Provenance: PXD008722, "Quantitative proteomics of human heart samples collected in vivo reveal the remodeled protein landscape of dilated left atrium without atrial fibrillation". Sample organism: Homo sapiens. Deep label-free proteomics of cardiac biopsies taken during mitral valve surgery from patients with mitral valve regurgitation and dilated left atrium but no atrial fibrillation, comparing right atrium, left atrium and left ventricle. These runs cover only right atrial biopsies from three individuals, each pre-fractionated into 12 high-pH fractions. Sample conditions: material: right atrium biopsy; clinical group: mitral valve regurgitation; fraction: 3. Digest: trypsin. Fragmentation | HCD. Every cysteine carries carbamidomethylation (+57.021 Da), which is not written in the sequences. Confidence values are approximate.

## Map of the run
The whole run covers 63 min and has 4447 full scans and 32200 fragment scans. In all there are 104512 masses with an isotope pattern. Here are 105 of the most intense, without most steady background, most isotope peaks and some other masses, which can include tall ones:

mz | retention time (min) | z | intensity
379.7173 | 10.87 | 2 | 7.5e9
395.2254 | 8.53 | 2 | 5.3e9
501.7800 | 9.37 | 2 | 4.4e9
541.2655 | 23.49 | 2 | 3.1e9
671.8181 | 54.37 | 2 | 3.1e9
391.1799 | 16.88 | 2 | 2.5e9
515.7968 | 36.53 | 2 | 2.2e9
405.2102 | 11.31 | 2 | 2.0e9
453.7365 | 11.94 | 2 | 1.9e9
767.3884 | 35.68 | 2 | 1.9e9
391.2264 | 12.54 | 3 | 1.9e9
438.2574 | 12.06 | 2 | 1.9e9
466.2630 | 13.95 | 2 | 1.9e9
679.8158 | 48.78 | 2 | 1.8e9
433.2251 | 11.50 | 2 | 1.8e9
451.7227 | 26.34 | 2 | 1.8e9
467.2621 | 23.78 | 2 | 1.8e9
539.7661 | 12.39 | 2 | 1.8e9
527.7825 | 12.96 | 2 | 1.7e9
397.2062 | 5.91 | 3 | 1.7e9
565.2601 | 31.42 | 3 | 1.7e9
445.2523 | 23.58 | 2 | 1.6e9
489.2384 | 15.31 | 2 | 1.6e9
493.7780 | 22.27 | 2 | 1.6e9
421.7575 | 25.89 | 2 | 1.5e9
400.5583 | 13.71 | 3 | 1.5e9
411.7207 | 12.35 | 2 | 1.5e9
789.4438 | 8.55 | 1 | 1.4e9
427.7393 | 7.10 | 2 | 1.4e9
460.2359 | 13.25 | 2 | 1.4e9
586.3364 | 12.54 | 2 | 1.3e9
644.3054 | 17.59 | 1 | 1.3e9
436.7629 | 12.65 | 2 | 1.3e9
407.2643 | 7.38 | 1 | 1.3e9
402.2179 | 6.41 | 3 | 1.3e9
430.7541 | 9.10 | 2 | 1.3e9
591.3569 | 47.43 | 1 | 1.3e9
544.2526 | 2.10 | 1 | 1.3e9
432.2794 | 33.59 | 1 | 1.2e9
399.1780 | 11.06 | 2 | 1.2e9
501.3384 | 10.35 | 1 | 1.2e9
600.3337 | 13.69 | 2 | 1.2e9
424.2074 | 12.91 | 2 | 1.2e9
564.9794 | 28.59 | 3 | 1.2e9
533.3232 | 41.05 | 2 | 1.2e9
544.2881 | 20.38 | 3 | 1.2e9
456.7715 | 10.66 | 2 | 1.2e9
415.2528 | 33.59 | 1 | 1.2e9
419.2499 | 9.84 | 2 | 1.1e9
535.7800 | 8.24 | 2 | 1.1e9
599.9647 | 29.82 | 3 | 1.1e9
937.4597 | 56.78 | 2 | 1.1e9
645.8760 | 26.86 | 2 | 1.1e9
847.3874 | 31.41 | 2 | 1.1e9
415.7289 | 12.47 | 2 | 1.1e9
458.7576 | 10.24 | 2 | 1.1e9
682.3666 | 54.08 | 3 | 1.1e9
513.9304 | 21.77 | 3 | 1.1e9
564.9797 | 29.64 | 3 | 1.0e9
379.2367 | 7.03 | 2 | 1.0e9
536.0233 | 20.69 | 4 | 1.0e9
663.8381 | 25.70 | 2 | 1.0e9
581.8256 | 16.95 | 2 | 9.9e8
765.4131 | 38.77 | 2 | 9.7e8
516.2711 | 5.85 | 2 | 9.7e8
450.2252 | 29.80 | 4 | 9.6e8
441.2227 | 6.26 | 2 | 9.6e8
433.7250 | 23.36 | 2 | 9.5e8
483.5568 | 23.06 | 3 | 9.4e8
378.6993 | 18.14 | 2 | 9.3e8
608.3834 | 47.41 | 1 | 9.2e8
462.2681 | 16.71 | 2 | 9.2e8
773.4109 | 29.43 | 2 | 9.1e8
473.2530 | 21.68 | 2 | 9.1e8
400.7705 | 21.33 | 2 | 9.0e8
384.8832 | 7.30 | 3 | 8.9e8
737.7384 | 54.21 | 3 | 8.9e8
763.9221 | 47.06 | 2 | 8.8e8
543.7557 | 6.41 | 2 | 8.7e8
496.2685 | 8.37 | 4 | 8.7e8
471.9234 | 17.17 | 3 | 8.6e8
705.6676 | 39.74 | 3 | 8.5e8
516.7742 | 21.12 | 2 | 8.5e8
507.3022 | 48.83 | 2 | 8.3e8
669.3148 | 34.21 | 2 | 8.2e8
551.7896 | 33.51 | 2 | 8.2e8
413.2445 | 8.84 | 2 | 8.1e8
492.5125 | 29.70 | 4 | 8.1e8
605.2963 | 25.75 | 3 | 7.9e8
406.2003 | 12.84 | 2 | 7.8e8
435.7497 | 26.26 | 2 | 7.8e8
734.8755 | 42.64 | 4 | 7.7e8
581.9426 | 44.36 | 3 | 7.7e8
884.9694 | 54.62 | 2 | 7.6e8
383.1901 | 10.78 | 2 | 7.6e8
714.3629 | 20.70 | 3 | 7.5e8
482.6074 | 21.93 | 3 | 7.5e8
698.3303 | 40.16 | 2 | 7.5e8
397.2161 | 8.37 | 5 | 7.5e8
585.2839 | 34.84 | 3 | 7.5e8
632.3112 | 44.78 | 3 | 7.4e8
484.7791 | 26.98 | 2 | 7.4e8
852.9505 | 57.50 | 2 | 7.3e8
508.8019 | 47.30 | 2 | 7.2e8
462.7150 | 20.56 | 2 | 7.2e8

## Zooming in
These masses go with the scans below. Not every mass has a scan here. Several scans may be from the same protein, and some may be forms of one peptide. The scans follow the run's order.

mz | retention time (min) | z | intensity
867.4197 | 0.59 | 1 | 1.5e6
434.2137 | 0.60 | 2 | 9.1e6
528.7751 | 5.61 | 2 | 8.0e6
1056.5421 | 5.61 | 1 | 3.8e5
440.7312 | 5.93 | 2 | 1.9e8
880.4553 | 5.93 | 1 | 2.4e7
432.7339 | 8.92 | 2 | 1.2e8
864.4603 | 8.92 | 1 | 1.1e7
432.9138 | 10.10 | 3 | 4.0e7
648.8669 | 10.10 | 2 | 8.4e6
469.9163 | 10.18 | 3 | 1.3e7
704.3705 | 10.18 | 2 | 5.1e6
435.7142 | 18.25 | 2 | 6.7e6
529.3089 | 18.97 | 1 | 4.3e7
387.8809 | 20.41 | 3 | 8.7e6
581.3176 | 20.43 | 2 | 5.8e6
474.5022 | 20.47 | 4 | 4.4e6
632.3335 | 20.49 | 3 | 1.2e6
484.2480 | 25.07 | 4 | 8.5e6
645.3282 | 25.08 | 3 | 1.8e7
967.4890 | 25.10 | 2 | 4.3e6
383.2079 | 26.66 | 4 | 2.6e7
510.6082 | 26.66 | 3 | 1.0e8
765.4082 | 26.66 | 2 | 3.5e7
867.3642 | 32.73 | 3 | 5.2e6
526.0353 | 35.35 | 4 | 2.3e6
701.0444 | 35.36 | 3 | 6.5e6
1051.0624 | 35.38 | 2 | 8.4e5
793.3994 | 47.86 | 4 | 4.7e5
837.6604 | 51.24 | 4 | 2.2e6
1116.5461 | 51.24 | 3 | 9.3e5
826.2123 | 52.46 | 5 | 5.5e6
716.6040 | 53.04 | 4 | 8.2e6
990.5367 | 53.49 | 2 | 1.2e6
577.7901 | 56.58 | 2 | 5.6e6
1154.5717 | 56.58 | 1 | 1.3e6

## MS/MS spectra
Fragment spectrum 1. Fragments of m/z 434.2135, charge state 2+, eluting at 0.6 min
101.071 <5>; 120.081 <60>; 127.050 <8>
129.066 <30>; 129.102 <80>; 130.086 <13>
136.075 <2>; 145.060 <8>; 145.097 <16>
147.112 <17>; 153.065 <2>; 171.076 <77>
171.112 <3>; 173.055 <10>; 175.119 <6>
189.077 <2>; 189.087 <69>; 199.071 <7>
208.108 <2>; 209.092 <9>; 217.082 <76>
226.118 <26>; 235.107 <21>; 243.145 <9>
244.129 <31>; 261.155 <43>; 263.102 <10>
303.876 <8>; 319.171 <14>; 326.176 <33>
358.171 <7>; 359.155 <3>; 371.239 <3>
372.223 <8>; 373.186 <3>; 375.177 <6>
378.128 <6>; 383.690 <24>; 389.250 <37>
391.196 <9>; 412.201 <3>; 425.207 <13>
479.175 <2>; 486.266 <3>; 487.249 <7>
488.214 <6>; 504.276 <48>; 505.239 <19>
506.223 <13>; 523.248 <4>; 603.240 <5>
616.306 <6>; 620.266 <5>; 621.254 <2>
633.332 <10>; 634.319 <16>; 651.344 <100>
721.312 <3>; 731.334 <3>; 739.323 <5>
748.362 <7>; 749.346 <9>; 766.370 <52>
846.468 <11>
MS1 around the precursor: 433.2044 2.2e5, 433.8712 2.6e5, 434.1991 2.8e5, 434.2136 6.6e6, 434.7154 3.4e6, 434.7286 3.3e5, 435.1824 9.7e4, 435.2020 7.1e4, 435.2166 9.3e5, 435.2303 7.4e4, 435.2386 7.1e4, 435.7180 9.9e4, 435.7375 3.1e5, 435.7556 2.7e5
Top candidate: TDFDKNK
Match confidence: near certain
From: Isocitrate dehydrogenase [NADP], mitochondrial (IDH2, P48735)
Peak labels: 120.081 F immonium | 129.102 y1-H2O | 130.086 y1-NH3 | 147.112 y1 | 189.087 a2 | 199.071 b2-H2O | 217.082 b2 | 235.107 internal DF-CO | 243.145 y2-H2O | 244.129 y2-NH3 | 261.155 y2 | 263.102 internal DF | 326.176 y5²⁺ | 358.171 internal DKN | 371.239 y3-H2O | 372.223 y3-NH3 | 375.177 y6-NH3²⁺ | 378.128 internal DFD | 383.690 y6²⁺ | 389.250 y3 | 391.196 internal FDK | 425.207 precursor-H2O²⁺ | 479.175 b4 | 486.266 y4-H2O | 487.249 y4-NH3 | 504.276 y4 | 505.239 internal FDKN | 506.223 internal DFDK | 633.332 y5-H2O | 634.319 y5-NH3 | 651.344 y5 | 721.312 b6 | 748.362 y6-H2O | 749.346 y6-NH3 | 766.370 y6

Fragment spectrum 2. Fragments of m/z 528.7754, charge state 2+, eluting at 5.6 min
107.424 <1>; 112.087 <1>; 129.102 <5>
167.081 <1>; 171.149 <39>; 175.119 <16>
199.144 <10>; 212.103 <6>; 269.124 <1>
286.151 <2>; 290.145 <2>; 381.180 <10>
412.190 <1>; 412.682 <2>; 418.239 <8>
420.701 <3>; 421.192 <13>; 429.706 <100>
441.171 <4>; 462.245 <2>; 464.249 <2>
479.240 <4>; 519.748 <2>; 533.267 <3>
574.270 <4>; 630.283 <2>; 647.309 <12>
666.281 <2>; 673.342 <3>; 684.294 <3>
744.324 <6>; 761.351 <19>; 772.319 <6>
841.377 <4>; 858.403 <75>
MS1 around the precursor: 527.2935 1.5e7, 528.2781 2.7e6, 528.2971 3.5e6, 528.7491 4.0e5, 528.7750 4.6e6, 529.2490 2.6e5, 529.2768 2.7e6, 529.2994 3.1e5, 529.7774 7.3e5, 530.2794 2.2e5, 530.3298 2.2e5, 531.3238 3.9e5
Top candidate: VVPNNDKDR
Match confidence: near certain
From: Filamin-C (FLNC, Q14315)
Peak labels: 112.087 R-NH3 immonium | 171.149 a2 | 175.119 y1 | 199.144 b2 | 212.103 internal PN | 290.145 y2 | 381.180 y6²⁺ | 418.239 y3 | 420.701 y7-H2O²⁺ | 421.192 y7-NH3²⁺ | 429.706 y7²⁺ | 441.171 internal PNND | 479.240 y8²⁺ | 533.267 y4 | 630.283 y5-NH3 | 647.309 y5 | 684.294 internal PNNDKD | 744.324 y6-NH3 | 761.351 y6 | 841.377 y7-NH3 | 858.403 y7

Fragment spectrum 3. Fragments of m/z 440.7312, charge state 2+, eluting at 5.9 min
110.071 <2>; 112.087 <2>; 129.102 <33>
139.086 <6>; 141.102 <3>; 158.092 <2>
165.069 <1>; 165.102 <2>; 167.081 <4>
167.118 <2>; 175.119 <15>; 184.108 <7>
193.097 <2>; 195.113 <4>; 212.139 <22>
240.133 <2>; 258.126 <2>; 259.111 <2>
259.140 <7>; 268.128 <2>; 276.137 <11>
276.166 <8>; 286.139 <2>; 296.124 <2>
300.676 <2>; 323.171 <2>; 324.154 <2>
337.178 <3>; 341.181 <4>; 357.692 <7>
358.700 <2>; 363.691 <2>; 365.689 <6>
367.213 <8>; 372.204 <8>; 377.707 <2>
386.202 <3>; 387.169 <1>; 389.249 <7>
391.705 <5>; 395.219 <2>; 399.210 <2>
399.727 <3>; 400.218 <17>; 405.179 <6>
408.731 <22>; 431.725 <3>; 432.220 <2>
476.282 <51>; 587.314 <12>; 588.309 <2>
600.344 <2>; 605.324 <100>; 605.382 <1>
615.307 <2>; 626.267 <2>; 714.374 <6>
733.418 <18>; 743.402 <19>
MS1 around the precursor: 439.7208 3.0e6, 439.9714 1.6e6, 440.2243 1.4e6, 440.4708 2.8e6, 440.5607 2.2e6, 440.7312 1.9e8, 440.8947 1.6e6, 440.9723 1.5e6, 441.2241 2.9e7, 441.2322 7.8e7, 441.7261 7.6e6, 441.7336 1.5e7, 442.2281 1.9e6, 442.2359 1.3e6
Top candidate: M(+15.99)KESITR
Match confidence: near certain
From: Filamin-C (FLNC, Q14315)
Peak labels: 112.087 R-NH3 immonium | 158.092 y1-NH3 | 175.119 y1 | 212.139 b2-CH4SO | 258.126 b2-H2O | 259.111 b2-NH3 | 259.140 y2-NH3 | 276.137 b2 | 276.166 y2 | 341.181 b3-CH4SO | 358.700 y6-NH3²⁺ | 367.213 y6²⁺ | 387.169 b3-H2O | 389.249 y3 | 405.179 b3 | 408.731 precursor-CH4SO²⁺ | 431.725 precursor-H2O²⁺ | 432.220 precursor-NH3²⁺ | 476.282 y4 | 587.314 y5-H2O | 605.324 y5 | 733.418 y6

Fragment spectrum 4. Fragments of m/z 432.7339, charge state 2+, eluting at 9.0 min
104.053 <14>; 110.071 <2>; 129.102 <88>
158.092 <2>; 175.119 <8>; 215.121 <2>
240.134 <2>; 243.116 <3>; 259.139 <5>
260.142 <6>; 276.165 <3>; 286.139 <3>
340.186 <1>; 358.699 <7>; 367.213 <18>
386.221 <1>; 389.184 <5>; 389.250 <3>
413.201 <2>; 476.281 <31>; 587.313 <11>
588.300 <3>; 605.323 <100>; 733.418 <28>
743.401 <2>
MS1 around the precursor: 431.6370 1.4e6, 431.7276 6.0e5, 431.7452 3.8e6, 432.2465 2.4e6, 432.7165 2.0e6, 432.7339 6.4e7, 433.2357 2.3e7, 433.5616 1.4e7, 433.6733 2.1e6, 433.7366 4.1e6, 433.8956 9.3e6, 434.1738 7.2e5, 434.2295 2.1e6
Relative to scan 3, the neutral mass is about 15.99 Da lighter. The peaks in common include that scan's y1, y2, y3, y4, y5, y6 and y6²⁺. Moved by the same mass: scan 3's b2 to 260.142, b3 to 389.184.
Top candidate: MKESITR
Match confidence: near certain
From: Filamin-C (FLNC, Q14315)
Peak labels: 104.053 M immonium | 158.092 y1-NH3 | 175.119 y1 | 243.116 b2-NH3 | 259.139 y2-NH3 | 260.142 b2 | 276.165 y2 | 358.699 y6-NH3²⁺ | 367.213 y6²⁺ | 389.184 b3 | 389.250 y3 | 476.281 y4 | 587.313 y5-H2O | 588.300 y5-NH3 | 605.323 y5 | 733.418 y6

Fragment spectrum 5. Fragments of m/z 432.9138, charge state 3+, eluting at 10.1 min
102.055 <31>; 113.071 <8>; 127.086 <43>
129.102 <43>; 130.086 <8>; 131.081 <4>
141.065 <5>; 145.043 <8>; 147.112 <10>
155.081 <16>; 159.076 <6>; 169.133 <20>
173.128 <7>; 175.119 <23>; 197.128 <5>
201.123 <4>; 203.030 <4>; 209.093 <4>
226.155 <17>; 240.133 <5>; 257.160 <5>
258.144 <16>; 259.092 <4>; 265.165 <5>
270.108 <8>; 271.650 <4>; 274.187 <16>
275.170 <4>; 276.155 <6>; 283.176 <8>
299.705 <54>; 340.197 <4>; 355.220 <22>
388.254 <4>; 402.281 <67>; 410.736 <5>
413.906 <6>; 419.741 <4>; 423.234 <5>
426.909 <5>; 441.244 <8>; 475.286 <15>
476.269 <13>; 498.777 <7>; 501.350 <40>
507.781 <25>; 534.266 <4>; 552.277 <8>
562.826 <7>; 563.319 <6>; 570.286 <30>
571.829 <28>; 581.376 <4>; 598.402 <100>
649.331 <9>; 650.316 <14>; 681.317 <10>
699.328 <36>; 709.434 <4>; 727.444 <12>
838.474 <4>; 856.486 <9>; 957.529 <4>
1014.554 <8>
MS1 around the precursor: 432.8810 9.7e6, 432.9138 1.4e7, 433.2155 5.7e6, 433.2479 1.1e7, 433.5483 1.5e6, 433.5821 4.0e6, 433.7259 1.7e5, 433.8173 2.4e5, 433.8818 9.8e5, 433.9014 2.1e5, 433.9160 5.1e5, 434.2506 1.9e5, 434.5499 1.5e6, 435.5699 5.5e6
Top candidate: GPKGTEEPVKVR
Match confidence: near certain
From: Filamin-C (FLNC, Q14315)
Peak labels: 102.055 E immonium | 127.086 a2 | 131.081 internal GT-CO | 141.065 internal GT-H2O | 155.081 b2 | 159.076 internal GT | 169.133 internal PV-CO | 175.119 y1 | 197.128 internal PV | 226.155 internal PK | 257.160 y2-NH3 | 259.092 internal EE | 265.165 b3-H2O | 274.187 y2 | 283.176 b3 | 299.705 y5²⁺ | 340.197 b4 | 355.220 y6-H2O²⁺ | 402.281 y3 | 413.906 y11³⁺ | 419.741 y7-H2O²⁺ | 423.234 b5-H2O | 426.909 precursor-H2O³⁺ | 441.244 b5 | 498.777 y9-H2O²⁺ | 501.350 y4 | 507.781 y9²⁺ | 552.277 b6-H2O | 562.826 y10-H2O²⁺ | 563.319 y10-NH3²⁺ | 570.286 b6 | 571.829 y10²⁺ | 581.376 y5-NH3 | 598.402 y5 | 681.317 b7-H2O | 699.328 b7 | 709.434 y6-H2O | 727.444 y6 | 838.474 y7-H2O | 856.486 y7 | 957.529 y8 | 1014.554 y9

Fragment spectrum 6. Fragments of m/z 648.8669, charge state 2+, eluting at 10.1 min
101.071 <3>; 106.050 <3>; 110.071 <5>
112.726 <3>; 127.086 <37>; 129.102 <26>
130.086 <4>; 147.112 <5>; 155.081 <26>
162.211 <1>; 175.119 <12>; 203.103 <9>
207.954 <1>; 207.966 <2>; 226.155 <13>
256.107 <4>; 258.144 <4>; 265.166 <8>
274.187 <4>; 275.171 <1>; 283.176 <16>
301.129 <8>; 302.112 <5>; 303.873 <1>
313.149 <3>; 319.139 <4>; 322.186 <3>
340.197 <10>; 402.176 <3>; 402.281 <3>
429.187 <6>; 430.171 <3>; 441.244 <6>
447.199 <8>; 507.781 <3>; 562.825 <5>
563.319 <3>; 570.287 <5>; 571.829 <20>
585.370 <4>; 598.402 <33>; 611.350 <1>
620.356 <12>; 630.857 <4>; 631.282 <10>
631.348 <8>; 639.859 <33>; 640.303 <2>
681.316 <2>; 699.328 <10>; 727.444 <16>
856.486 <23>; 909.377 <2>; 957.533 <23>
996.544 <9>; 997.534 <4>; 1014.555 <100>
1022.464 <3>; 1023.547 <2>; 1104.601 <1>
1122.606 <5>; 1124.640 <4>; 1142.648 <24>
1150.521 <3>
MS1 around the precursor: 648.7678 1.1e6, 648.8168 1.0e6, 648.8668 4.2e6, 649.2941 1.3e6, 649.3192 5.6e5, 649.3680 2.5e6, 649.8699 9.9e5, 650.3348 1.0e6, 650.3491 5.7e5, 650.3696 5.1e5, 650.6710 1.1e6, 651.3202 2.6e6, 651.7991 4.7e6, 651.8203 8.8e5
The same neutral mass as scan 5, at another charge and at about the same time. Recurring here: that scan's y3, y5, y6, y7, y8, y9, y9²⁺ and y10²⁺.
Top candidate: GPKGTEEPVKVR
Match confidence: near certain
From: Filamin-C (FLNC, Q14315)
Peak labels: 127.086 a2 | 155.081 b2 | 175.119 y1 | 226.155 internal PK | 265.166 b3-H2O | 274.187 y2 | 283.176 b3 | 322.186 b4-H2O | 340.197 b4 | 402.281 y3 | 441.244 b5 | 507.781 y9²⁺ | 562.825 y10-H2O²⁺ | 563.319 y10-NH3²⁺ | 570.287 b6 | 571.829 y10²⁺ | 598.402 y5 | 611.350 y11-H2O²⁺ | 620.356 y11²⁺ | 639.859 precursor-H2O²⁺ | 681.316 b7-H2O | 699.328 b7 | 727.444 y6 | 856.486 y7 | 957.533 y8 | 996.544 y9-H2O | 997.534 y9-NH3 | 1014.555 y9 | 1023.547 b10 | 1104.601 b11-H2O | 1122.606 b11 | 1124.640 y10-H2O | 1142.648 y10

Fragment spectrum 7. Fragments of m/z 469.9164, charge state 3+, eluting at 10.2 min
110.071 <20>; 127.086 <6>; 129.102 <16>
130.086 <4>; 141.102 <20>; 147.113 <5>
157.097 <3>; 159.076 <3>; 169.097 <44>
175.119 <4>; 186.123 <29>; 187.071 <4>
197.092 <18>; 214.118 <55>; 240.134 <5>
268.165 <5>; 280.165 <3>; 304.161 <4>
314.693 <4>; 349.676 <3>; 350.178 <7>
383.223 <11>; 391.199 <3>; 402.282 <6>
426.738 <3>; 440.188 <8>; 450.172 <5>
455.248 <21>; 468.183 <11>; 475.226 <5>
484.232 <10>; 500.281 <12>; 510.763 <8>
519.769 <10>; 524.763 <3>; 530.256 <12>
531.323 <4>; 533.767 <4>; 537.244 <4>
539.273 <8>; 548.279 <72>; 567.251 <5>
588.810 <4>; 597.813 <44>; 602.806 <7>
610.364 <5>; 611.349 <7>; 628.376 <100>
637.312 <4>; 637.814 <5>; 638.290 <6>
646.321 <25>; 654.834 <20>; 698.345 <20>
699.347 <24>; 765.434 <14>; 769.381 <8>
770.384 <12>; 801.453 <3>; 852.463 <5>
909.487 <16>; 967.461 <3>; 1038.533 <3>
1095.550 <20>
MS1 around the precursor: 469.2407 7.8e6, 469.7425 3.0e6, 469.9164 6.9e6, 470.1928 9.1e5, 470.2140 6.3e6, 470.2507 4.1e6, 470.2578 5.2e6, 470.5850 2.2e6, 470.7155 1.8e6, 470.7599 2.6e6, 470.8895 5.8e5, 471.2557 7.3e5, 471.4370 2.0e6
Top candidate: VNVGEGSHPERVK
Match confidence: near certain
From: Filamin-C (FLNC, Q14315)
Peak labels: 110.071 H immonium | 129.102 y1-H2O | 130.086 y1-NH3 | 147.113 y1 | 157.097 internal VG | 159.076 internal GE-CO | 186.123 a2 | 187.071 internal GE | 197.092 b2-NH3 | 214.118 b2 | 314.693 y5²⁺ | 383.223 y6²⁺ | 402.282 y3 | 426.738 y7²⁺ | 455.248 y8²⁺ | 510.763 y9-H2O²⁺ | 519.769 y9²⁺ | 531.323 y4 | 539.273 y10-H2O²⁺ | 548.279 y10²⁺ | 588.810 y11-H2O²⁺ | 597.813 y11²⁺ | 610.364 y5-H2O | 611.349 y5-NH3 | 628.376 y5 | 646.321 y12-NH3²⁺ | 654.834 y12²⁺ | 765.434 y6 | 852.463 y7 | 909.487 y8 | 1038.533 y9 | 1095.550 y10

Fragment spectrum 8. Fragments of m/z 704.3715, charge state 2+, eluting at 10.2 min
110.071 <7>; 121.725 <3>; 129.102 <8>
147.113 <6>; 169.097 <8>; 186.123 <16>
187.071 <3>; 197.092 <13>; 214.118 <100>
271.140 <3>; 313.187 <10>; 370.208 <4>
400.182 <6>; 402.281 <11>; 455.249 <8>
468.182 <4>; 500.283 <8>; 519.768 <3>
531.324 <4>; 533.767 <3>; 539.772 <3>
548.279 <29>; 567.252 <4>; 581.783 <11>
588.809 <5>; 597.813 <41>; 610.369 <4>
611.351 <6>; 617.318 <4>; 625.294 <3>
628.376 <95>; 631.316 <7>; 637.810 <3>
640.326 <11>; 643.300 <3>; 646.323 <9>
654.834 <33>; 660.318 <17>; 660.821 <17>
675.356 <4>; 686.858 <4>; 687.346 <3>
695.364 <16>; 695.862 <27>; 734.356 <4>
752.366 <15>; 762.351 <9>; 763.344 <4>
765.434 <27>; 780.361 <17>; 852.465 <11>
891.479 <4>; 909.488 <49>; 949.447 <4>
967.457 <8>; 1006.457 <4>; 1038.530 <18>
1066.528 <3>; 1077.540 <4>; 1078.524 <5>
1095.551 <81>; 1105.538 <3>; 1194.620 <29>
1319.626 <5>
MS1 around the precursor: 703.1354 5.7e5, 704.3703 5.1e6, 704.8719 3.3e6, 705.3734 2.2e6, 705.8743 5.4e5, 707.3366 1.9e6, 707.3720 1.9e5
The same neutral mass as scan 7, in a different charge state and at about the same time. Recurring here: that scan's y8, y8²⁺, y9, y9²⁺, y10, y10²⁺, y11²⁺ and y12²⁺.
Top candidate: VNVGEGSHPERVK
Match confidence: near certain
From: Filamin-C (FLNC, Q14315)
Peak labels: 110.071 H immonium | 129.102 y1-H2O | 147.113 y1 | 186.123 a2 | 187.071 internal GE | 197.092 b2-NH3 | 214.118 b2 | 271.140 internal NVG | 313.187 b3 | 370.208 b4 | 400.182 internal NVGE | 402.281 y3 | 455.249 y8²⁺ | 519.768 y9²⁺ | 531.324 y4 | 548.279 y10²⁺ | 581.783 b11²⁺ | 588.809 y11-H2O²⁺ | 597.813 y11²⁺ | 610.369 y5-H2O | 611.351 y5-NH3 | 625.294 b7-H2O | 628.376 y5 | 631.316 b12²⁺ | 643.300 b7 | 646.323 y12-NH3²⁺ | 654.834 y12²⁺ | 695.364 precursor-H2O²⁺ | 695.862 precursor-NH3²⁺ | 752.366 a8 | 762.351 b8-H2O | 765.434 y6 | 780.361 b8 | 852.465 y7 | 891.479 y8-H2O | 909.488 y8 | 1006.457 b10 | 1038.530 y9 | 1077.540 y10-H2O | 1078.524 y10-NH3 | 1095.551 y10 | 1194.620 y11

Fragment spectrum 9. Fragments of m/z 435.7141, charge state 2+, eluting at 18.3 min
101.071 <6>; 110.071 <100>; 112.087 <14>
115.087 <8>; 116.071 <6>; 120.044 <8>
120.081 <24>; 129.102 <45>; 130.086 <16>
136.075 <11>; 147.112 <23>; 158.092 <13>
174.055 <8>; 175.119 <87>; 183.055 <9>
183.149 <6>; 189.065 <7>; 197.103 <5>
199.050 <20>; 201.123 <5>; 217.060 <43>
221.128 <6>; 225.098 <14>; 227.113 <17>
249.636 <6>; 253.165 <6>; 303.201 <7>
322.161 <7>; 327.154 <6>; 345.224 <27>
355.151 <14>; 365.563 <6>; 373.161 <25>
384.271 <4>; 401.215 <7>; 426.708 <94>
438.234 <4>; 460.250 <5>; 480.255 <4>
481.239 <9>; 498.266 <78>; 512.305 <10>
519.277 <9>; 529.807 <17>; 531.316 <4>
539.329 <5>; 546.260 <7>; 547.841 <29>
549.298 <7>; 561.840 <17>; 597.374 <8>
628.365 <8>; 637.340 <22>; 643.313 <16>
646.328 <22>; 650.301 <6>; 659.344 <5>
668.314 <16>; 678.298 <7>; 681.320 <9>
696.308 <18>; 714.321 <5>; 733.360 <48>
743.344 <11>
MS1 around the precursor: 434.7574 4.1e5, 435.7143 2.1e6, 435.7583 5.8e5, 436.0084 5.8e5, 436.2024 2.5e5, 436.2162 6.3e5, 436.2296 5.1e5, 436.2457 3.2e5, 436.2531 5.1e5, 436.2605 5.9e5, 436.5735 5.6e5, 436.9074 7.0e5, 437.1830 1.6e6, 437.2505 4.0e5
Top candidate: HSWDGLR
Match confidence: near certain
From: Dipeptidyl peptidase 9 (DPP9, Q86TI2)
Peak labels: 110.071 H immonium | 112.087 R-NH3 immonium | 158.092 y1-NH3 | 175.119 y1 | 197.103 a2 | 225.098 b2 | 345.224 y3 | 426.708 precursor-H2O²⁺ | 460.250 y4 | 646.328 y5 | 668.314 a6 | 678.298 b6-H2O | 696.308 b6 | 733.360 y6

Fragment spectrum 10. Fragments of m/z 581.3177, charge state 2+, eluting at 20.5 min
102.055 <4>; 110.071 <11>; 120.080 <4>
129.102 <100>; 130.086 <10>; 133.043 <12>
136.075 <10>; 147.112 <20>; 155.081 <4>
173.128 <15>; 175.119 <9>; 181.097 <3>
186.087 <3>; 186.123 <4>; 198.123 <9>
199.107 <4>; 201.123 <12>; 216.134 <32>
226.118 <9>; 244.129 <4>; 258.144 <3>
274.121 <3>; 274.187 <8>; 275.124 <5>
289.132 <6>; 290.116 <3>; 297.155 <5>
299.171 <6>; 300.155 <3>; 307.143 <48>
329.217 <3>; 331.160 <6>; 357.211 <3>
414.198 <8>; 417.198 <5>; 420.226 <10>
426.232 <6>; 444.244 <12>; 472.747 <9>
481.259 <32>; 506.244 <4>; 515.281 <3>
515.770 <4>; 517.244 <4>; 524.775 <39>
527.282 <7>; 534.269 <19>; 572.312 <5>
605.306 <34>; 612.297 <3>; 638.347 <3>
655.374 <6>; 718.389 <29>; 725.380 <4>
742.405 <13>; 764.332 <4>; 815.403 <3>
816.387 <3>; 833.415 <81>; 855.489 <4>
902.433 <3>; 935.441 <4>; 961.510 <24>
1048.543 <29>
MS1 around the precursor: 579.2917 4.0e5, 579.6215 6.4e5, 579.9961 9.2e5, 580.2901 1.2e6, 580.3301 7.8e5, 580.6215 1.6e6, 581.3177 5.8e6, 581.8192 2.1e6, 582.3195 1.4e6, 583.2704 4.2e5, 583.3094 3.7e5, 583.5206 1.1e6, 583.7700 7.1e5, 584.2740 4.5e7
Top candidate: ISKDLANICK
Match confidence: near certain
From: Complex I assembly factor TIMMDC1, mitochondrial (TIMMDC1, Q9NPL8)
Peak labels: 129.102 y1-H2O | 130.086 y1-NH3 | 133.043 C(cam) immonium | 147.112 y1 | 173.128 a2 | 186.087 internal AN | 198.123 internal SK-H2O | 201.123 b2 | 216.134 internal SK | 244.129 internal KD | 274.121 internal IC | 289.132 y2-H2O | 290.116 y2-NH3 | 299.171 internal LAN | 300.155 internal DLA | 307.143 y2 | 329.217 b3 | 331.160 internal SKD | 357.211 internal KDL | 414.198 internal DLAN | 420.226 y3 | 426.232 b4-H2O | 444.244 b4 | 472.747 y8-NH3²⁺ | 481.259 y8²⁺ | 515.770 y9-H2O²⁺ | 517.244 y4-NH3 | 524.775 y9²⁺ | 534.269 y4 | 572.312 precursor-H2O²⁺ | 605.306 y5 | 718.389 y6 | 725.380 b7-NH3 | 742.405 b7 | 815.403 y7-H2O | 816.387 y7-NH3 | 833.415 y7 | 855.489 b8 | 961.510 y8 | 1048.543 y9

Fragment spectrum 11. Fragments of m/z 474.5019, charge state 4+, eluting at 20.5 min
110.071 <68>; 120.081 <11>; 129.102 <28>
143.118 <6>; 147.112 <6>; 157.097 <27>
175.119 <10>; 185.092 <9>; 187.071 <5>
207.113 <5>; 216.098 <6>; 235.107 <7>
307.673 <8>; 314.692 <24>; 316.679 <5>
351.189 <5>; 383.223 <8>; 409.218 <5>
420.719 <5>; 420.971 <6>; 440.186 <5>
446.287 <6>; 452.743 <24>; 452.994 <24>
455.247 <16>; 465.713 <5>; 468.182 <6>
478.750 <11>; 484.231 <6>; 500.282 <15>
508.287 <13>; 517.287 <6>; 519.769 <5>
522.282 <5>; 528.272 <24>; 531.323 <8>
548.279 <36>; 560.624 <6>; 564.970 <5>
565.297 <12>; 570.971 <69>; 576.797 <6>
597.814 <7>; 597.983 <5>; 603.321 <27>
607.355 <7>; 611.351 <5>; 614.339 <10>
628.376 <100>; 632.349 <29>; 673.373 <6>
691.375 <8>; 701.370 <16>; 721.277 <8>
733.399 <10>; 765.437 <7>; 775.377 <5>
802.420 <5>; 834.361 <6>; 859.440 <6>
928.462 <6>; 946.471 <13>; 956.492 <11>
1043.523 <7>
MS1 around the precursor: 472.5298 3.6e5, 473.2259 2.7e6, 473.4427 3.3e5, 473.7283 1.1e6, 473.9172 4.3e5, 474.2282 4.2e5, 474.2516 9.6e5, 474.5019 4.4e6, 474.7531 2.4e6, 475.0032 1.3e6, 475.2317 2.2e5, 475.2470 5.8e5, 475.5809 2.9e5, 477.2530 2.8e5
Compared with scan 8, the neutral mass is about 487.25 Da heavier. Shared peaks include scan 8's y1, y4, y5, y6, y8²⁺, y9²⁺, y10²⁺ and y11²⁺. Shifted by that mass: scan 8's b2 to 701.370 (b6 here).
Top candidate: SPFRVNVGEGSHPERVK
Match confidence: near certain
From: Filamin-C (FLNC, Q14315)
Peak labels: 110.071 H immonium | 120.081 F immonium | 129.102 y1-H2O | 147.112 y1 | 157.097 a2 | 185.092 b2 | 187.071 internal GE | 314.692 y5²⁺ | 351.189 b6²⁺ | 383.223 y6²⁺ | 420.719 b8-NH3²⁺ | 452.743 y16⁴⁺ | 452.994 y16⁴⁺ 13C | 455.247 y8²⁺ | 517.287 internal FRVN | 519.769 y9²⁺ | 531.323 y4 | 548.279 y10²⁺ | 570.971 y15³⁺ | 597.814 y11²⁺ | 603.321 y16³⁺ | 611.351 y5-NH3 | 614.339 internal PFRVN | 628.376 y5 | 673.373 a6 | 701.370 b6 | 765.437 y6 | 1043.523 b10
Likely co-fragmented peptide: KSFTPDHVVYAR, 3+, precursor 473.92. Ions: 175.119 y1 | 409.218 y3 | 508.287 y4 | 607.355 y5 | 859.440 y7 | 956.492 y8

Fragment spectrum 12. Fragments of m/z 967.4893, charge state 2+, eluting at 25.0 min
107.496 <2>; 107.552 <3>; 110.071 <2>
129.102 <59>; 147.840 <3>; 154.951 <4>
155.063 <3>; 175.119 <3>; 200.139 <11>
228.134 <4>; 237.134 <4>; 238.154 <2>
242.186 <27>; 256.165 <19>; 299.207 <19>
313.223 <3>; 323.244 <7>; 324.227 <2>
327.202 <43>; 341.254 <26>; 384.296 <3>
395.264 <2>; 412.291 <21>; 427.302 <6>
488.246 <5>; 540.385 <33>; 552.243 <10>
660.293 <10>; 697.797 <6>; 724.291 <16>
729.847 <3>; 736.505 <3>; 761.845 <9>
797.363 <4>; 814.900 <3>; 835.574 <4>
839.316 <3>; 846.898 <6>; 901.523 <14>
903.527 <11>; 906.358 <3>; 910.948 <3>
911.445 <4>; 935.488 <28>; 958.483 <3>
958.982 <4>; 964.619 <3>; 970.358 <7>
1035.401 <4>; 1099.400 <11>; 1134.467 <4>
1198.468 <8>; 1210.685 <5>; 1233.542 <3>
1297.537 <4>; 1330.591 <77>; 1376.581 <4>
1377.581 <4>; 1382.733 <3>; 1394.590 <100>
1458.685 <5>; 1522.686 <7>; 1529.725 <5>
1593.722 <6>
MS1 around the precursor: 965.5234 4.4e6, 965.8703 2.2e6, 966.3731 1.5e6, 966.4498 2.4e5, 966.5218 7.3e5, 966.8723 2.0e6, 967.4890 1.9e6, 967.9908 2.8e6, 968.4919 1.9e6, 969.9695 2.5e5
Top candidate: IKVAKPVVEMDGDEM(+15.99)TR
Match confidence: near certain
From: Isocitrate dehydrogenase [NADP], mitochondrial (IDH2, P48735)
Peak labels: 175.119 y1 | 200.139 internal AK | 242.186 b2 | 299.207 internal KVA | 323.244 b3-H2O | 324.227 b3-NH3 | 341.254 b3 | 384.296 a4 | 395.264 b4-NH3 | 412.291 b4 | 427.302 internal KVAK | 488.246 y4-CH4SO | 540.385 b5 | 552.243 y4 | 660.293 y6-CH4SO | 697.797 y12²⁺ | 724.291 y6 | 729.847 y13-CH4SO²⁺ | 736.505 b7 | 761.845 y13²⁺ | 797.363 y14²⁺ | 814.900 y15-CH4SO²⁺ | 835.574 b8 | 839.316 y7 | 846.898 y15²⁺ | 906.358 y8-CH4SO | 910.948 y16²⁺ | 911.445 y16²⁺ 13C | 935.488 precursor-CH4SO²⁺ | 958.483 precursor-H2O²⁺ | 958.982 precursor-NH3²⁺ | 964.619 b9 | 970.358 y8 | 1035.401 y9-CH4SO | 1099.400 y9 | 1134.467 y10-CH4SO | 1198.468 y10 | 1210.685 b11 | 1233.542 y11-CH4SO | 1297.537 y11 | 1330.591 y12-CH4SO | 1376.581 y12-H2O | 1377.581 y12-H2O 13C | 1382.733 b13 | 1394.590 y12 | 1458.685 y13-CH4SO | 1522.686 y13 | 1529.725 y14-CH4SO | 1593.722 y14

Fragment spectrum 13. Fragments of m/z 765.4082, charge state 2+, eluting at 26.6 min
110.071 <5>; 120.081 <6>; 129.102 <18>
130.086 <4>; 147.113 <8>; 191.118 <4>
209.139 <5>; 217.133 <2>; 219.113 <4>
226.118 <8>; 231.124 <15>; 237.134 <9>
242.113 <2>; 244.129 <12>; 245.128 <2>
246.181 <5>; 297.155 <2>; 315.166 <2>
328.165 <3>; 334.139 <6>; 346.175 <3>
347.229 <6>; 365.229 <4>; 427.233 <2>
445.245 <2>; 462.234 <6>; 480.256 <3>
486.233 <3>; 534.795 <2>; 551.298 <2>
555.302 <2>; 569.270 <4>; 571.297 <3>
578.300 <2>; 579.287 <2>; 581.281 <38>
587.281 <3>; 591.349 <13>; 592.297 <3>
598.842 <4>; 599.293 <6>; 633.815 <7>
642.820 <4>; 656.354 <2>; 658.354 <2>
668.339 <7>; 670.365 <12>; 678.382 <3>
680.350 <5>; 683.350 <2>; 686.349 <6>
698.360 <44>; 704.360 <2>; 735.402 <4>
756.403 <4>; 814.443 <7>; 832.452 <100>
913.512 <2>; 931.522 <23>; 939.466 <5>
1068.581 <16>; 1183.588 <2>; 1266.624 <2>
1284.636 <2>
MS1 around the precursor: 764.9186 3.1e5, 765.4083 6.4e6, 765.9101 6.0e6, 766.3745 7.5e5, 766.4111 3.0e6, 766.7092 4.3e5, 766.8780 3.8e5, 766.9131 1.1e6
Top candidate: FADKHVPGSPFTVK
Match confidence: near certain
From: Filamin-C (FLNC, Q14315)
Peak labels: 110.071 H immonium | 120.081 F immonium | 129.102 y1-H2O | 130.086 y1-NH3 | 147.113 y1 | 191.118 a2 | 209.139 internal HV-CO | 217.133 internal PF-CO | 219.113 b2 | 237.134 internal HV | 242.113 internal PGS | 244.129 internal DK | 245.128 internal PF | 246.181 y2 | 315.166 internal ADK | 328.165 internal PFT-H2O | 334.139 b3 | 346.175 internal PFT | 347.229 y3 | 365.229 internal KHV | 445.245 internal PFTV | 462.234 b4 | 480.256 internal DKHV | 486.233 internal PGSPF | 534.795 y10²⁺ | 571.297 a5 | 581.281 b5-H2O | 587.281 internal PGSPFT | 591.349 y5 | 592.297 b11²⁺ | 598.842 y11²⁺ | 599.293 b5 | 633.815 b12-H2O²⁺ | 642.820 b12²⁺ | 656.354 y12²⁺ | 670.365 a6 | 678.382 y6 | 680.350 b6-H2O | 683.350 b13-H2O²⁺ | 698.360 b6 | 735.402 y7 | 756.403 precursor-H2O²⁺ | 814.443 y8-H2O | 832.452 y8 | 913.512 y9-H2O | 931.522 y9 | 939.466 b9 | 1068.581 y10 | 1183.588 b11 | 1266.624 b12-H2O | 1284.636 b12

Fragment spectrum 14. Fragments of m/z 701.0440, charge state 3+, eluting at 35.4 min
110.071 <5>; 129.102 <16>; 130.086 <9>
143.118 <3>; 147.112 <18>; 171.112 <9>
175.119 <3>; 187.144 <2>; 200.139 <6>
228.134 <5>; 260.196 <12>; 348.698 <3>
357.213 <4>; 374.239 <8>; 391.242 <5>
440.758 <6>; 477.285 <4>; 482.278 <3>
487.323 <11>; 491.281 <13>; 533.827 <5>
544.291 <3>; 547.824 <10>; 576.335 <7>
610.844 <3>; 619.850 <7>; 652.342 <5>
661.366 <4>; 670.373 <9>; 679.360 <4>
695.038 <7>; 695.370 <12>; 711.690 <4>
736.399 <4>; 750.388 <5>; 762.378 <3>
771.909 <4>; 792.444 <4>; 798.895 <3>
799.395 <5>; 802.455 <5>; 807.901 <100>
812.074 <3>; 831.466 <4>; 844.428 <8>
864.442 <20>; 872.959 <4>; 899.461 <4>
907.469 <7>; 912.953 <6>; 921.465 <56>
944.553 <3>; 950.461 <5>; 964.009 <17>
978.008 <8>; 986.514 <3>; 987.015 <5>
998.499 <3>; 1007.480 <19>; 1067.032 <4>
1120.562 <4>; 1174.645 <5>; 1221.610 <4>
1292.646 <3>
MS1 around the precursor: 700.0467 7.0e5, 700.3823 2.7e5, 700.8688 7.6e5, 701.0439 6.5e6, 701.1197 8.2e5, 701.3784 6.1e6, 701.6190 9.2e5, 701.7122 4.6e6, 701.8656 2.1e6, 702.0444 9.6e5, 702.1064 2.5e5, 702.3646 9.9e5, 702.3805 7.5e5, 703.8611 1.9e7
Top candidate: RRQAPSIATIGSTCDLNLK
Match confidence: near certain
From: Filamin-C (FLNC, Q14315)
Peak labels: 129.102 y1-H2O | 130.086 y1-NH3 | 143.118 internal IG-CO | 147.112 y1 | 171.112 internal IG | 200.139 internal LN-CO | 228.134 internal LN | 260.196 y2 | 348.698 b6²⁺ | 357.213 y3-NH3 | 374.239 y3 | 440.758 b8²⁺ | 482.278 b9-H2O²⁺ | 487.323 y4 | 491.281 b9²⁺ | 547.824 b10²⁺ | 576.335 b11²⁺ | 610.844 b12-H2O²⁺ | 619.850 b12²⁺ | 661.366 b13-H2O²⁺ | 670.373 b13²⁺ | 679.360 b6-NH3 | 695.038 precursor-H2O³⁺ | 695.370 precursor-NH3³⁺ | 750.388 b14²⁺ | 762.378 y6 | 792.444 b7-NH3 | 798.895 b15-H2O²⁺ | 799.395 b15-NH3²⁺ | 807.901 b15²⁺ | 864.442 b16²⁺ | 912.953 b17-NH3²⁺ | 921.465 b17²⁺ | 950.461 y8 | 964.009 y18-H2O²⁺ | 978.008 b18²⁺ | 1007.480 y9 | 1120.562 y10 | 1221.610 y11 | 1292.646 y12

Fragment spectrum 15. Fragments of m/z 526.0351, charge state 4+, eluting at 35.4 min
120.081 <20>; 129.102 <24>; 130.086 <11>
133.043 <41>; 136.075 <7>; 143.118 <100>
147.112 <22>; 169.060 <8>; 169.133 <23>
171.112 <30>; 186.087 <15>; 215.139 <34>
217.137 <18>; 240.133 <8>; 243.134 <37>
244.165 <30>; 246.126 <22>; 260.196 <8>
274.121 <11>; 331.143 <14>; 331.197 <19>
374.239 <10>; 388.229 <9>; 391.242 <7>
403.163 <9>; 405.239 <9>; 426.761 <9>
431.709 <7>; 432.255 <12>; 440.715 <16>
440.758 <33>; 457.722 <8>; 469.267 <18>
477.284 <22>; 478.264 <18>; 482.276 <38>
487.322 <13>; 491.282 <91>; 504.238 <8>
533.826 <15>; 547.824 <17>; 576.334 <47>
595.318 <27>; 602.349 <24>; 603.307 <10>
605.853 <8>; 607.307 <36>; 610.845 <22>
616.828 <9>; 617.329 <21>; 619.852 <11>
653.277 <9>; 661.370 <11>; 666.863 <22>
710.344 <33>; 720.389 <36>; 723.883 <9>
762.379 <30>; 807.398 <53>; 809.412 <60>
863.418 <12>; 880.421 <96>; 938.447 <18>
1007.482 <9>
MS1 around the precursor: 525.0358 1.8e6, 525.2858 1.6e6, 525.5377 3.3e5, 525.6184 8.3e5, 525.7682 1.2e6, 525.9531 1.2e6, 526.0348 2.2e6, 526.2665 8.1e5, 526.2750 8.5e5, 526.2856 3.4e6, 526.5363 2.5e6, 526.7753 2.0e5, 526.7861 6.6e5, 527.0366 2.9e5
The same neutral mass as scan 14, at another charge and at about the same time. Recurring here: scan 14's b11²⁺, b12²⁺, y1, y2, y3, y4, y6 and y9.
Top candidate: RRQAPSIATIGSTCDLNLK
Match confidence: near certain
From: Filamin-C (FLNC, Q14315)
Peak labels: 129.102 y1-H2O | 130.086 y1-NH3 | 133.043 C(cam) immonium | 147.112 y1 | 244.165 y4²⁺ | 260.196 y2 | 374.239 y3 | 405.239 b7²⁺ | 440.758 b8²⁺ | 482.276 b9-H2O²⁺ | 487.322 y4 | 491.282 b9²⁺ | 504.238 y9²⁺ | 547.824 b10²⁺ | 576.334 b11²⁺ | 602.349 y5 | 610.845 b12-H2O²⁺ | 619.852 b12²⁺ | 661.370 b13-H2O²⁺ | 762.379 y6 | 1007.482 y9

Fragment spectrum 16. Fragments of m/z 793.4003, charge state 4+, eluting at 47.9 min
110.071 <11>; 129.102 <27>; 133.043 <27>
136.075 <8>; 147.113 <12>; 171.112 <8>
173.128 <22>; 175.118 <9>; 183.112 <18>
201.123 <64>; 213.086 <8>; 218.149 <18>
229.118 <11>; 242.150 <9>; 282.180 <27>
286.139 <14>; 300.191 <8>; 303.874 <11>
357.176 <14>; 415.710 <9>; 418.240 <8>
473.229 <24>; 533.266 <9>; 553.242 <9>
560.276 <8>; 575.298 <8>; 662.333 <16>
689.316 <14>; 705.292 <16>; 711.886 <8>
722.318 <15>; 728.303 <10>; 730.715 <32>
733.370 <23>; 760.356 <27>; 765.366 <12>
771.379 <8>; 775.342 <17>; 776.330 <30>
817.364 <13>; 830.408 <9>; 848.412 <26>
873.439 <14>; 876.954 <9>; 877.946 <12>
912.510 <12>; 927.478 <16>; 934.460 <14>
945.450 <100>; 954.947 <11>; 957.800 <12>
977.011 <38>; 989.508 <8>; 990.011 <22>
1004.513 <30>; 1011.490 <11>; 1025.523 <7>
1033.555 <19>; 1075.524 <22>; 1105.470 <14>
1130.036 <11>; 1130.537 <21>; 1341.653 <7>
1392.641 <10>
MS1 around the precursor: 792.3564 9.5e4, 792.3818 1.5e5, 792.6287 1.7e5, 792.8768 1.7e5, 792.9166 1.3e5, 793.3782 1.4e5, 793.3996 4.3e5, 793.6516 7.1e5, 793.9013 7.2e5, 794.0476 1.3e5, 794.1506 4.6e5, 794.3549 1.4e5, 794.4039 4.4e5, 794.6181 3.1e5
Top candidate: VTVAGLAGKDPVQCSRDVVICPDASLEDAK
Match confidence: very likely
From: Parkinson disease protein 7 (PARK7, Q99497)
Peak labels: 129.102 y1-H2O | 133.043 C(cam) immonium | 147.113 y1 | 171.112 internal VA | 173.128 a2 | 183.112 b2-H2O | 201.123 b2 | 213.086 internal DP | 218.149 y2 | 242.150 internal AGL | 282.180 b3-H2O | 300.191 b3 | 473.229 y9²⁺ | 553.242 y10²⁺ | 575.298 y5 | 662.333 y6 | 733.370 y7 | 877.946 b17²⁺ | 912.510 b10 | 927.478 b18²⁺ | 945.450 y9 | 957.800 y27³⁺ | 977.011 b19²⁺ | 1033.555 b20²⁺ | 1105.470 y10 | 1130.036 y20²⁺ | 1130.537 y20²⁺ 13C

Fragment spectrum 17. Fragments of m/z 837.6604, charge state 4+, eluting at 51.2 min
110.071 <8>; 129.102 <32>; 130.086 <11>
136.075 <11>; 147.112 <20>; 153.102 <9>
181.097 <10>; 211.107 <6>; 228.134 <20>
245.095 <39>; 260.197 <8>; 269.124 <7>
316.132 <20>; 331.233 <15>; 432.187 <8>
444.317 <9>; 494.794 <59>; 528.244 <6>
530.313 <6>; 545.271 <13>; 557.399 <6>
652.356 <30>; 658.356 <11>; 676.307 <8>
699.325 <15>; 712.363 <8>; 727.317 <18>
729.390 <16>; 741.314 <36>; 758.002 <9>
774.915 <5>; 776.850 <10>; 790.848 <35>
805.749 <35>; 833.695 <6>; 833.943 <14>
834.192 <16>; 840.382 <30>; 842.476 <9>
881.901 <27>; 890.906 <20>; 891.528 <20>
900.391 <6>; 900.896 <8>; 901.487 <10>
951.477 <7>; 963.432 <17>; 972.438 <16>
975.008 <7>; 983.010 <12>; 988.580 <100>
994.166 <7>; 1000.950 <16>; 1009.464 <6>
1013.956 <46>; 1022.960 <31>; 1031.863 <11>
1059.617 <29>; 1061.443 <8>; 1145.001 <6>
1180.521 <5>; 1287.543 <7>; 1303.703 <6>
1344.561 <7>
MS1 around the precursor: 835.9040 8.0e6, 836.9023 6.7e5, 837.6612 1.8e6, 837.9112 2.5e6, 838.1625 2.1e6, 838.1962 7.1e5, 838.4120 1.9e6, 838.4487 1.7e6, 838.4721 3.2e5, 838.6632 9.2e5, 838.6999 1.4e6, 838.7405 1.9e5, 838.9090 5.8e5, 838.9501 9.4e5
Top candidate: VQLDCRECPEGHVVTYTPM(+15.99)APGNYLIAIK
Match confidence: near certain
From: Filamin-C (FLNC, Q14315)
Peak labels: 110.071 H immonium | 129.102 y1-H2O | 130.086 y1-NH3 | 136.075 Y immonium | 147.112 y1 | 211.107 b2-NH3 | 228.134 b2 | 245.095 internal PM(+15.99) | 260.197 y2 | 269.124 internal PGN | 316.132 internal PM(+15.99)A | 331.233 y3 | 432.187 internal PGNY | 444.317 y4 | 494.794 y9²⁺ | 530.313 y10²⁺ | 545.271 internal PGNYL | 557.399 y5 | 652.356 y12²⁺ | 658.356 internal PGNYLI | 741.314 b12²⁺ | 790.848 b13²⁺ | 840.382 b14²⁺ | 881.901 b15-H2O²⁺ | 890.906 b15²⁺ | 891.528 y8 | 963.432 b16-H2O²⁺ | 972.438 b16²⁺ | 988.580 y9 | 1013.956 b17-H2O²⁺ | 1022.960 b17²⁺ | 1059.617 y10 | 1061.443 b8 | 1145.001 b19²⁺ | 1180.521 b20²⁺ | 1287.543 b10 | 1303.703 y12 | 1344.561 b11

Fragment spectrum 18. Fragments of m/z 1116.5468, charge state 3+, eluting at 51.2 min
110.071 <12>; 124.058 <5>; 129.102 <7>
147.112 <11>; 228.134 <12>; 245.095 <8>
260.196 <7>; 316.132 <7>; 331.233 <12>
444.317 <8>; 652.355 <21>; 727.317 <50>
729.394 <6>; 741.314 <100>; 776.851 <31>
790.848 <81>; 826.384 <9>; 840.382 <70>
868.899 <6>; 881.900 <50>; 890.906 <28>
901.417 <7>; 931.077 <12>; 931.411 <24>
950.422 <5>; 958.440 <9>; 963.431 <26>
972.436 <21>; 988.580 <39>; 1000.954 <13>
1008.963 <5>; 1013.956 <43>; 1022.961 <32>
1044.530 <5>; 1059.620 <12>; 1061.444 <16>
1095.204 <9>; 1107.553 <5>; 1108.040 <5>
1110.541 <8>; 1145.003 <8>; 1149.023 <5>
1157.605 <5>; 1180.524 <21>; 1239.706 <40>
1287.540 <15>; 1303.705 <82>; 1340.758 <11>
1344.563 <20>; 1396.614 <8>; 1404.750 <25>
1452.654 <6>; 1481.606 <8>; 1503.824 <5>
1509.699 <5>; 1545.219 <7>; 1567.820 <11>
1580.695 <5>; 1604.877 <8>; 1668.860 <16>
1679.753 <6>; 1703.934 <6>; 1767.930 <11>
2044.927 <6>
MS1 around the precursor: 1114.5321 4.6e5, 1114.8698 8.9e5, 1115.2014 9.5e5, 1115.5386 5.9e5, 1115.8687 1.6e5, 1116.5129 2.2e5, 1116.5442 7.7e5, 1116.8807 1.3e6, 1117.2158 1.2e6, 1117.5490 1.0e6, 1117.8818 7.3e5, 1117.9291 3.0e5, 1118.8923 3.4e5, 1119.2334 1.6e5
The same neutral mass as scan 17, in a different charge state and at about the same time. Shared peaks include that scan's y1, y2, y3, y4, y9, y10, y12 and y12²⁺.
Top candidate: VQLDCRECPEGHVVTYTPM(+15.99)APGNYLIAIK
Match confidence: near certain
From: Filamin-C (FLNC, Q14315)
Peak labels: 110.071 H immonium | 129.102 y1-H2O | 147.112 y1 | 228.134 b2 | 245.095 internal PM(+15.99) | 260.196 y2 | 316.132 internal PM(+15.99)A | 331.233 y3 | 444.317 y4 | 652.355 y12²⁺ | 741.314 b12²⁺ | 790.848 b13²⁺ | 840.382 b14²⁺ | 881.900 b15-H2O²⁺ | 890.906 b15²⁺ | 901.417 b7 | 963.431 b16-H2O²⁺ | 972.436 b16²⁺ | 988.580 y9 | 1013.956 b17-H2O²⁺ | 1022.961 b17²⁺ | 1059.620 y10 | 1061.444 b8 | 1095.204 precursor-CH4SO³⁺ | 1110.541 precursor-H2O³⁺ | 1145.003 b19²⁺ | 1180.524 b20²⁺ | 1239.706 y12-CH4SO | 1287.540 b10 | 1303.705 y12 | 1340.758 y13-CH4SO | 1344.563 b11 | 1404.750 y13 | 1452.654 b25²⁺ | 1503.824 y14-CH4SO | 1567.820 y14 | 1580.695 b13 | 1668.860 y15 | 1679.753 b14 | 1703.934 y16-CH4SO | 1767.930 y16 | 2044.927 b17

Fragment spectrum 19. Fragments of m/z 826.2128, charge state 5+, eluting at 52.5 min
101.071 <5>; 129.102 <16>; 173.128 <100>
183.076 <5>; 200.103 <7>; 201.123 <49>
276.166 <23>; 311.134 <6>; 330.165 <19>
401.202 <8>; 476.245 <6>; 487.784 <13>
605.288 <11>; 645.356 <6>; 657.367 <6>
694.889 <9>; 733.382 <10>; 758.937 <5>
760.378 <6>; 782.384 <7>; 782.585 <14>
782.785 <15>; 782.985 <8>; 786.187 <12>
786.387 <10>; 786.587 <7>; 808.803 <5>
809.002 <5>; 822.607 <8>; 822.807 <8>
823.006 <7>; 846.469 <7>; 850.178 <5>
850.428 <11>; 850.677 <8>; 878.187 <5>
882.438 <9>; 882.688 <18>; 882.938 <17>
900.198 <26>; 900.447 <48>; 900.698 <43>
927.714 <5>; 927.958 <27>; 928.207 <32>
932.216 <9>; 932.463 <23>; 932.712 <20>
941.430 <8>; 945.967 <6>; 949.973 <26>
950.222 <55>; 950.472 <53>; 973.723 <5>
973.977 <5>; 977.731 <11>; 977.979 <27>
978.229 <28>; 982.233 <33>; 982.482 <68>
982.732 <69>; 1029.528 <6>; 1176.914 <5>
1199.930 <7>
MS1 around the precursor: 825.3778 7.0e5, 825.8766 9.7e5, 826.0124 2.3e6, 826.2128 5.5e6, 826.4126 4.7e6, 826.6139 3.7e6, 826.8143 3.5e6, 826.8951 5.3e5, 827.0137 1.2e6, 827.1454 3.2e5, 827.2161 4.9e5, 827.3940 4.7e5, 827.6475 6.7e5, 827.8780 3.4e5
Top candidate: unknown

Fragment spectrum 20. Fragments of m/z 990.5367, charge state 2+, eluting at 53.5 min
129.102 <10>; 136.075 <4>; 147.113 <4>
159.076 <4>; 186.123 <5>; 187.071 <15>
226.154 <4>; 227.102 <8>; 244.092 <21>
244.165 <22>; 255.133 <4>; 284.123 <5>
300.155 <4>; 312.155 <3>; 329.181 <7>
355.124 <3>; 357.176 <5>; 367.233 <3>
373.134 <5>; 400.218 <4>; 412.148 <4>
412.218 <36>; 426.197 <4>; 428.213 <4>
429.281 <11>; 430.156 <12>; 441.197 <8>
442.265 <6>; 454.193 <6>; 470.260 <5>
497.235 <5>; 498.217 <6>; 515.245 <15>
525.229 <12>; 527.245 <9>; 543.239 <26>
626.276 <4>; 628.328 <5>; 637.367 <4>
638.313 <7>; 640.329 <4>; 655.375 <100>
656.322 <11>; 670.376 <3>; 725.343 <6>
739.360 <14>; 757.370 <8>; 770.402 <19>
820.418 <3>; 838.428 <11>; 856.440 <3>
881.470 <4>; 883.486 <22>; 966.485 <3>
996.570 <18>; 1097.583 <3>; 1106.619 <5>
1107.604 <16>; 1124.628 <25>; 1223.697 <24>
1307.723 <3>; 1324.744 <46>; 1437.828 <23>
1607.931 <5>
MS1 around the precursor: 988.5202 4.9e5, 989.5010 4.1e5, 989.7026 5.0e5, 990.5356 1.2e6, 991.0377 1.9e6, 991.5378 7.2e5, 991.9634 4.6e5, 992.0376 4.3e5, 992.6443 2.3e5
Top candidate: DAGEGLLTVQILDPEGKPK
Match confidence: near certain
From: Filamin-C (FLNC, Q14315)
Peak labels: 129.102 y1-H2O | 147.113 y1 | 159.076 a2 | 186.123 internal GK | 187.071 b2 | 226.154 y2-H2O | 227.102 internal PE | 244.092 b3 | 244.165 y2 | 284.123 internal PEG | 300.155 internal EGL | 329.181 internal TVQ | 355.124 b4-H2O | 357.176 internal GEGL | 373.134 b4 | 412.148 b5-H2O | 412.218 internal PEGK | 429.281 y4 | 430.156 b5 | 442.265 internal LTVQ | 470.260 internal QILD | 515.245 a6 | 525.229 b6-H2O | 543.239 b6 | 628.328 a7 | 637.367 y6-H2O | 638.313 b7-H2O | 655.375 y6 | 656.322 b7 | 739.360 b8-H2O | 757.370 b8 | 770.402 y7 | 838.428 b9-H2O | 856.440 b9 | 883.486 y8 | 966.485 b10-H2O | 996.570 y9 | 1097.583 b11 | 1106.619 y10-H2O | 1107.604 y10-NH3 | 1124.628 y10 | 1223.697 y11 | 1307.723 y12-NH3 | 1324.744 y12 | 1437.828 y13 | 1607.931 y15

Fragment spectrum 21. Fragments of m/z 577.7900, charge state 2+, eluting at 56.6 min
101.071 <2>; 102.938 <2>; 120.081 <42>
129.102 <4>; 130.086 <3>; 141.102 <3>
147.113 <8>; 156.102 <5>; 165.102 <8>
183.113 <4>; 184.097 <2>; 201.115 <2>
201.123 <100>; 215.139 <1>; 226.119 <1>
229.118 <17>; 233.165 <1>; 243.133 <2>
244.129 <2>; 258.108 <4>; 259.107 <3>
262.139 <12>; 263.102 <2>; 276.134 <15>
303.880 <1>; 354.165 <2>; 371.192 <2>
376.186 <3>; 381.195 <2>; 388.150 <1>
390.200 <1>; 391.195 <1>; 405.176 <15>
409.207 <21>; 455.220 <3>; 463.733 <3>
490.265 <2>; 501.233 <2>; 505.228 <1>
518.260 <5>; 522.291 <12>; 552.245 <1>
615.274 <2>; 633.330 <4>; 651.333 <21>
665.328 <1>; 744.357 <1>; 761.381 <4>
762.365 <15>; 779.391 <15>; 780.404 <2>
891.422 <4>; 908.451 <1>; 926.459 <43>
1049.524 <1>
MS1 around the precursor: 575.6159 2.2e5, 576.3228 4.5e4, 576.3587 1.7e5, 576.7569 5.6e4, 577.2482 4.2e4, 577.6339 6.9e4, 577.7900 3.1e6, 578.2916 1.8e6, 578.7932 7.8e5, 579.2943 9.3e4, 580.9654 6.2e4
Top candidate: DIFQEIFDK
Match confidence: near certain
From: Isocitrate dehydrogenase [NADP], mitochondrial (IDH2, P48735)
Peak labels: 101.071 Q immonium | 120.081 F immonium | 129.102 y1-H2O | 130.086 y1-NH3 | 147.113 y1 | 201.123 a2 | 215.139 internal EI-CO | 229.118 b2 | 243.133 internal EI | 244.129 y2-H2O | 258.108 internal QE | 262.139 y2 | 263.102 internal FD | 276.134 internal FQ | 371.192 internal QEI | 376.186 b3 | 381.195 y6-H2O²⁺ | 390.200 y6²⁺ | 391.195 y3-H2O | 405.176 internal FQE | 409.207 y3 | 455.220 y7-NH3²⁺ | 463.733 y7²⁺ | 505.228 internal EIFD | 518.260 internal IFQE | 522.291 y4 | 615.274 b5-H2O | 651.333 y5 | 761.381 y6-H2O | 762.365 y6-NH3 | 779.391 y6 | 908.451 y7-H2O | 926.459 y7

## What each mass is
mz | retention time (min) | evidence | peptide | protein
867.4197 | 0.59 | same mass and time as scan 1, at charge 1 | TDFDKNK | IDH2
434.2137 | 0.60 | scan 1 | TDFDKNK | IDH2
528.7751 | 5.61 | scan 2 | VVPNNDKDR | FLNC
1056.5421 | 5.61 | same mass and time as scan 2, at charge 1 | VVPNNDKDR | FLNC
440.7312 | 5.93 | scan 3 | M(+15.99)KESITR | FLNC
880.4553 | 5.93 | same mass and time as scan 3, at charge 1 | M(+15.99)KESITR | FLNC
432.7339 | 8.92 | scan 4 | MKESITR | FLNC
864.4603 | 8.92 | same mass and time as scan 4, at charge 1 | MKESITR | FLNC
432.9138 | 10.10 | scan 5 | GPKGTEEPVKVR | FLNC
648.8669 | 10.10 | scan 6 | GPKGTEEPVKVR | FLNC
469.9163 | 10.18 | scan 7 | VNVGEGSHPERVK | FLNC
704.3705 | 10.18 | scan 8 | VNVGEGSHPERVK | FLNC
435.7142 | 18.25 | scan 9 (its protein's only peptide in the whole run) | HSWDGLR | DPP9 (rests on one peptide)
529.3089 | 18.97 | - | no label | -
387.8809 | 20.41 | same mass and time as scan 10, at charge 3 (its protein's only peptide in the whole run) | ISKDLANICK | TIMMDC1 (rests on one peptide)
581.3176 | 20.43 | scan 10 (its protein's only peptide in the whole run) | ISKDLANICK | TIMMDC1 (rests on one peptide)
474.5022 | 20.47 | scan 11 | SPFRVNVGEGSHPERVK | FLNC
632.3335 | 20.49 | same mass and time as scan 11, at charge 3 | SPFRVNVGEGSHPERVK | FLNC
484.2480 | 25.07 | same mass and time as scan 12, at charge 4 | IKVAKPVVEMDGDEM(+15.99)TR | IDH2
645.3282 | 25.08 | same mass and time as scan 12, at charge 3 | IKVAKPVVEMDGDEM(+15.99)TR | IDH2
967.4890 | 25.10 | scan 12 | IKVAKPVVEMDGDEM(+15.99)TR | IDH2
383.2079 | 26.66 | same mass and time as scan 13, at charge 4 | FADKHVPGSPFTVK | FLNC
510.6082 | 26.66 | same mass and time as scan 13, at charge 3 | FADKHVPGSPFTVK | FLNC
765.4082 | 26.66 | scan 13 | FADKHVPGSPFTVK | FLNC
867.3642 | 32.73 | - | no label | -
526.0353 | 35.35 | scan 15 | RRQAPSIATIGSTCDLNLK | FLNC
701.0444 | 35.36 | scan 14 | RRQAPSIATIGSTCDLNLK | FLNC
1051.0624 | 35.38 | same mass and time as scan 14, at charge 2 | RRQAPSIATIGSTCDLNLK | FLNC
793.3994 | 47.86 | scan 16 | VTVAGLAGKDPVQCSRDVVICPDASLEDAK | PARK7
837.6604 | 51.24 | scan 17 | VQLDCRECPEGHVVTYTPM(+15.99)APGNYLIAIK | FLNC
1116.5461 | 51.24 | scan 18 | VQLDCRECPEGHVVTYTPM(+15.99)APGNYLIAIK | FLNC
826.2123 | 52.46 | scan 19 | no label | -
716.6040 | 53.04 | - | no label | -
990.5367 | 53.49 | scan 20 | DAGEGLLTVQILDPEGKPK | FLNC
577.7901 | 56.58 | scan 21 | DIFQEIFDK | IDH2
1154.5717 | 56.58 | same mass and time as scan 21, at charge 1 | DIFQEIFDK | IDH2

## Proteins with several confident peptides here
- Scans 1, 12 and 21: 3 peptides of Isocitrate dehydrogenase [NADP], mitochondrial (IDH2, P48735). These scans cover residues 44-60, 264-272 and 276-282 of its 452 residues.
- Scans 2, 3, 4, 5, 6, 7, 8, 11, 13, 14, 15, 17, 18 and 20: 9 peptides of Filamin-C (FLNC, Q14315). These scans cover residues 326-334, 515-526, 752-768, 1568-1586, 2114-2127, 2134-2159 and 2548-2576 of its 2725 residues.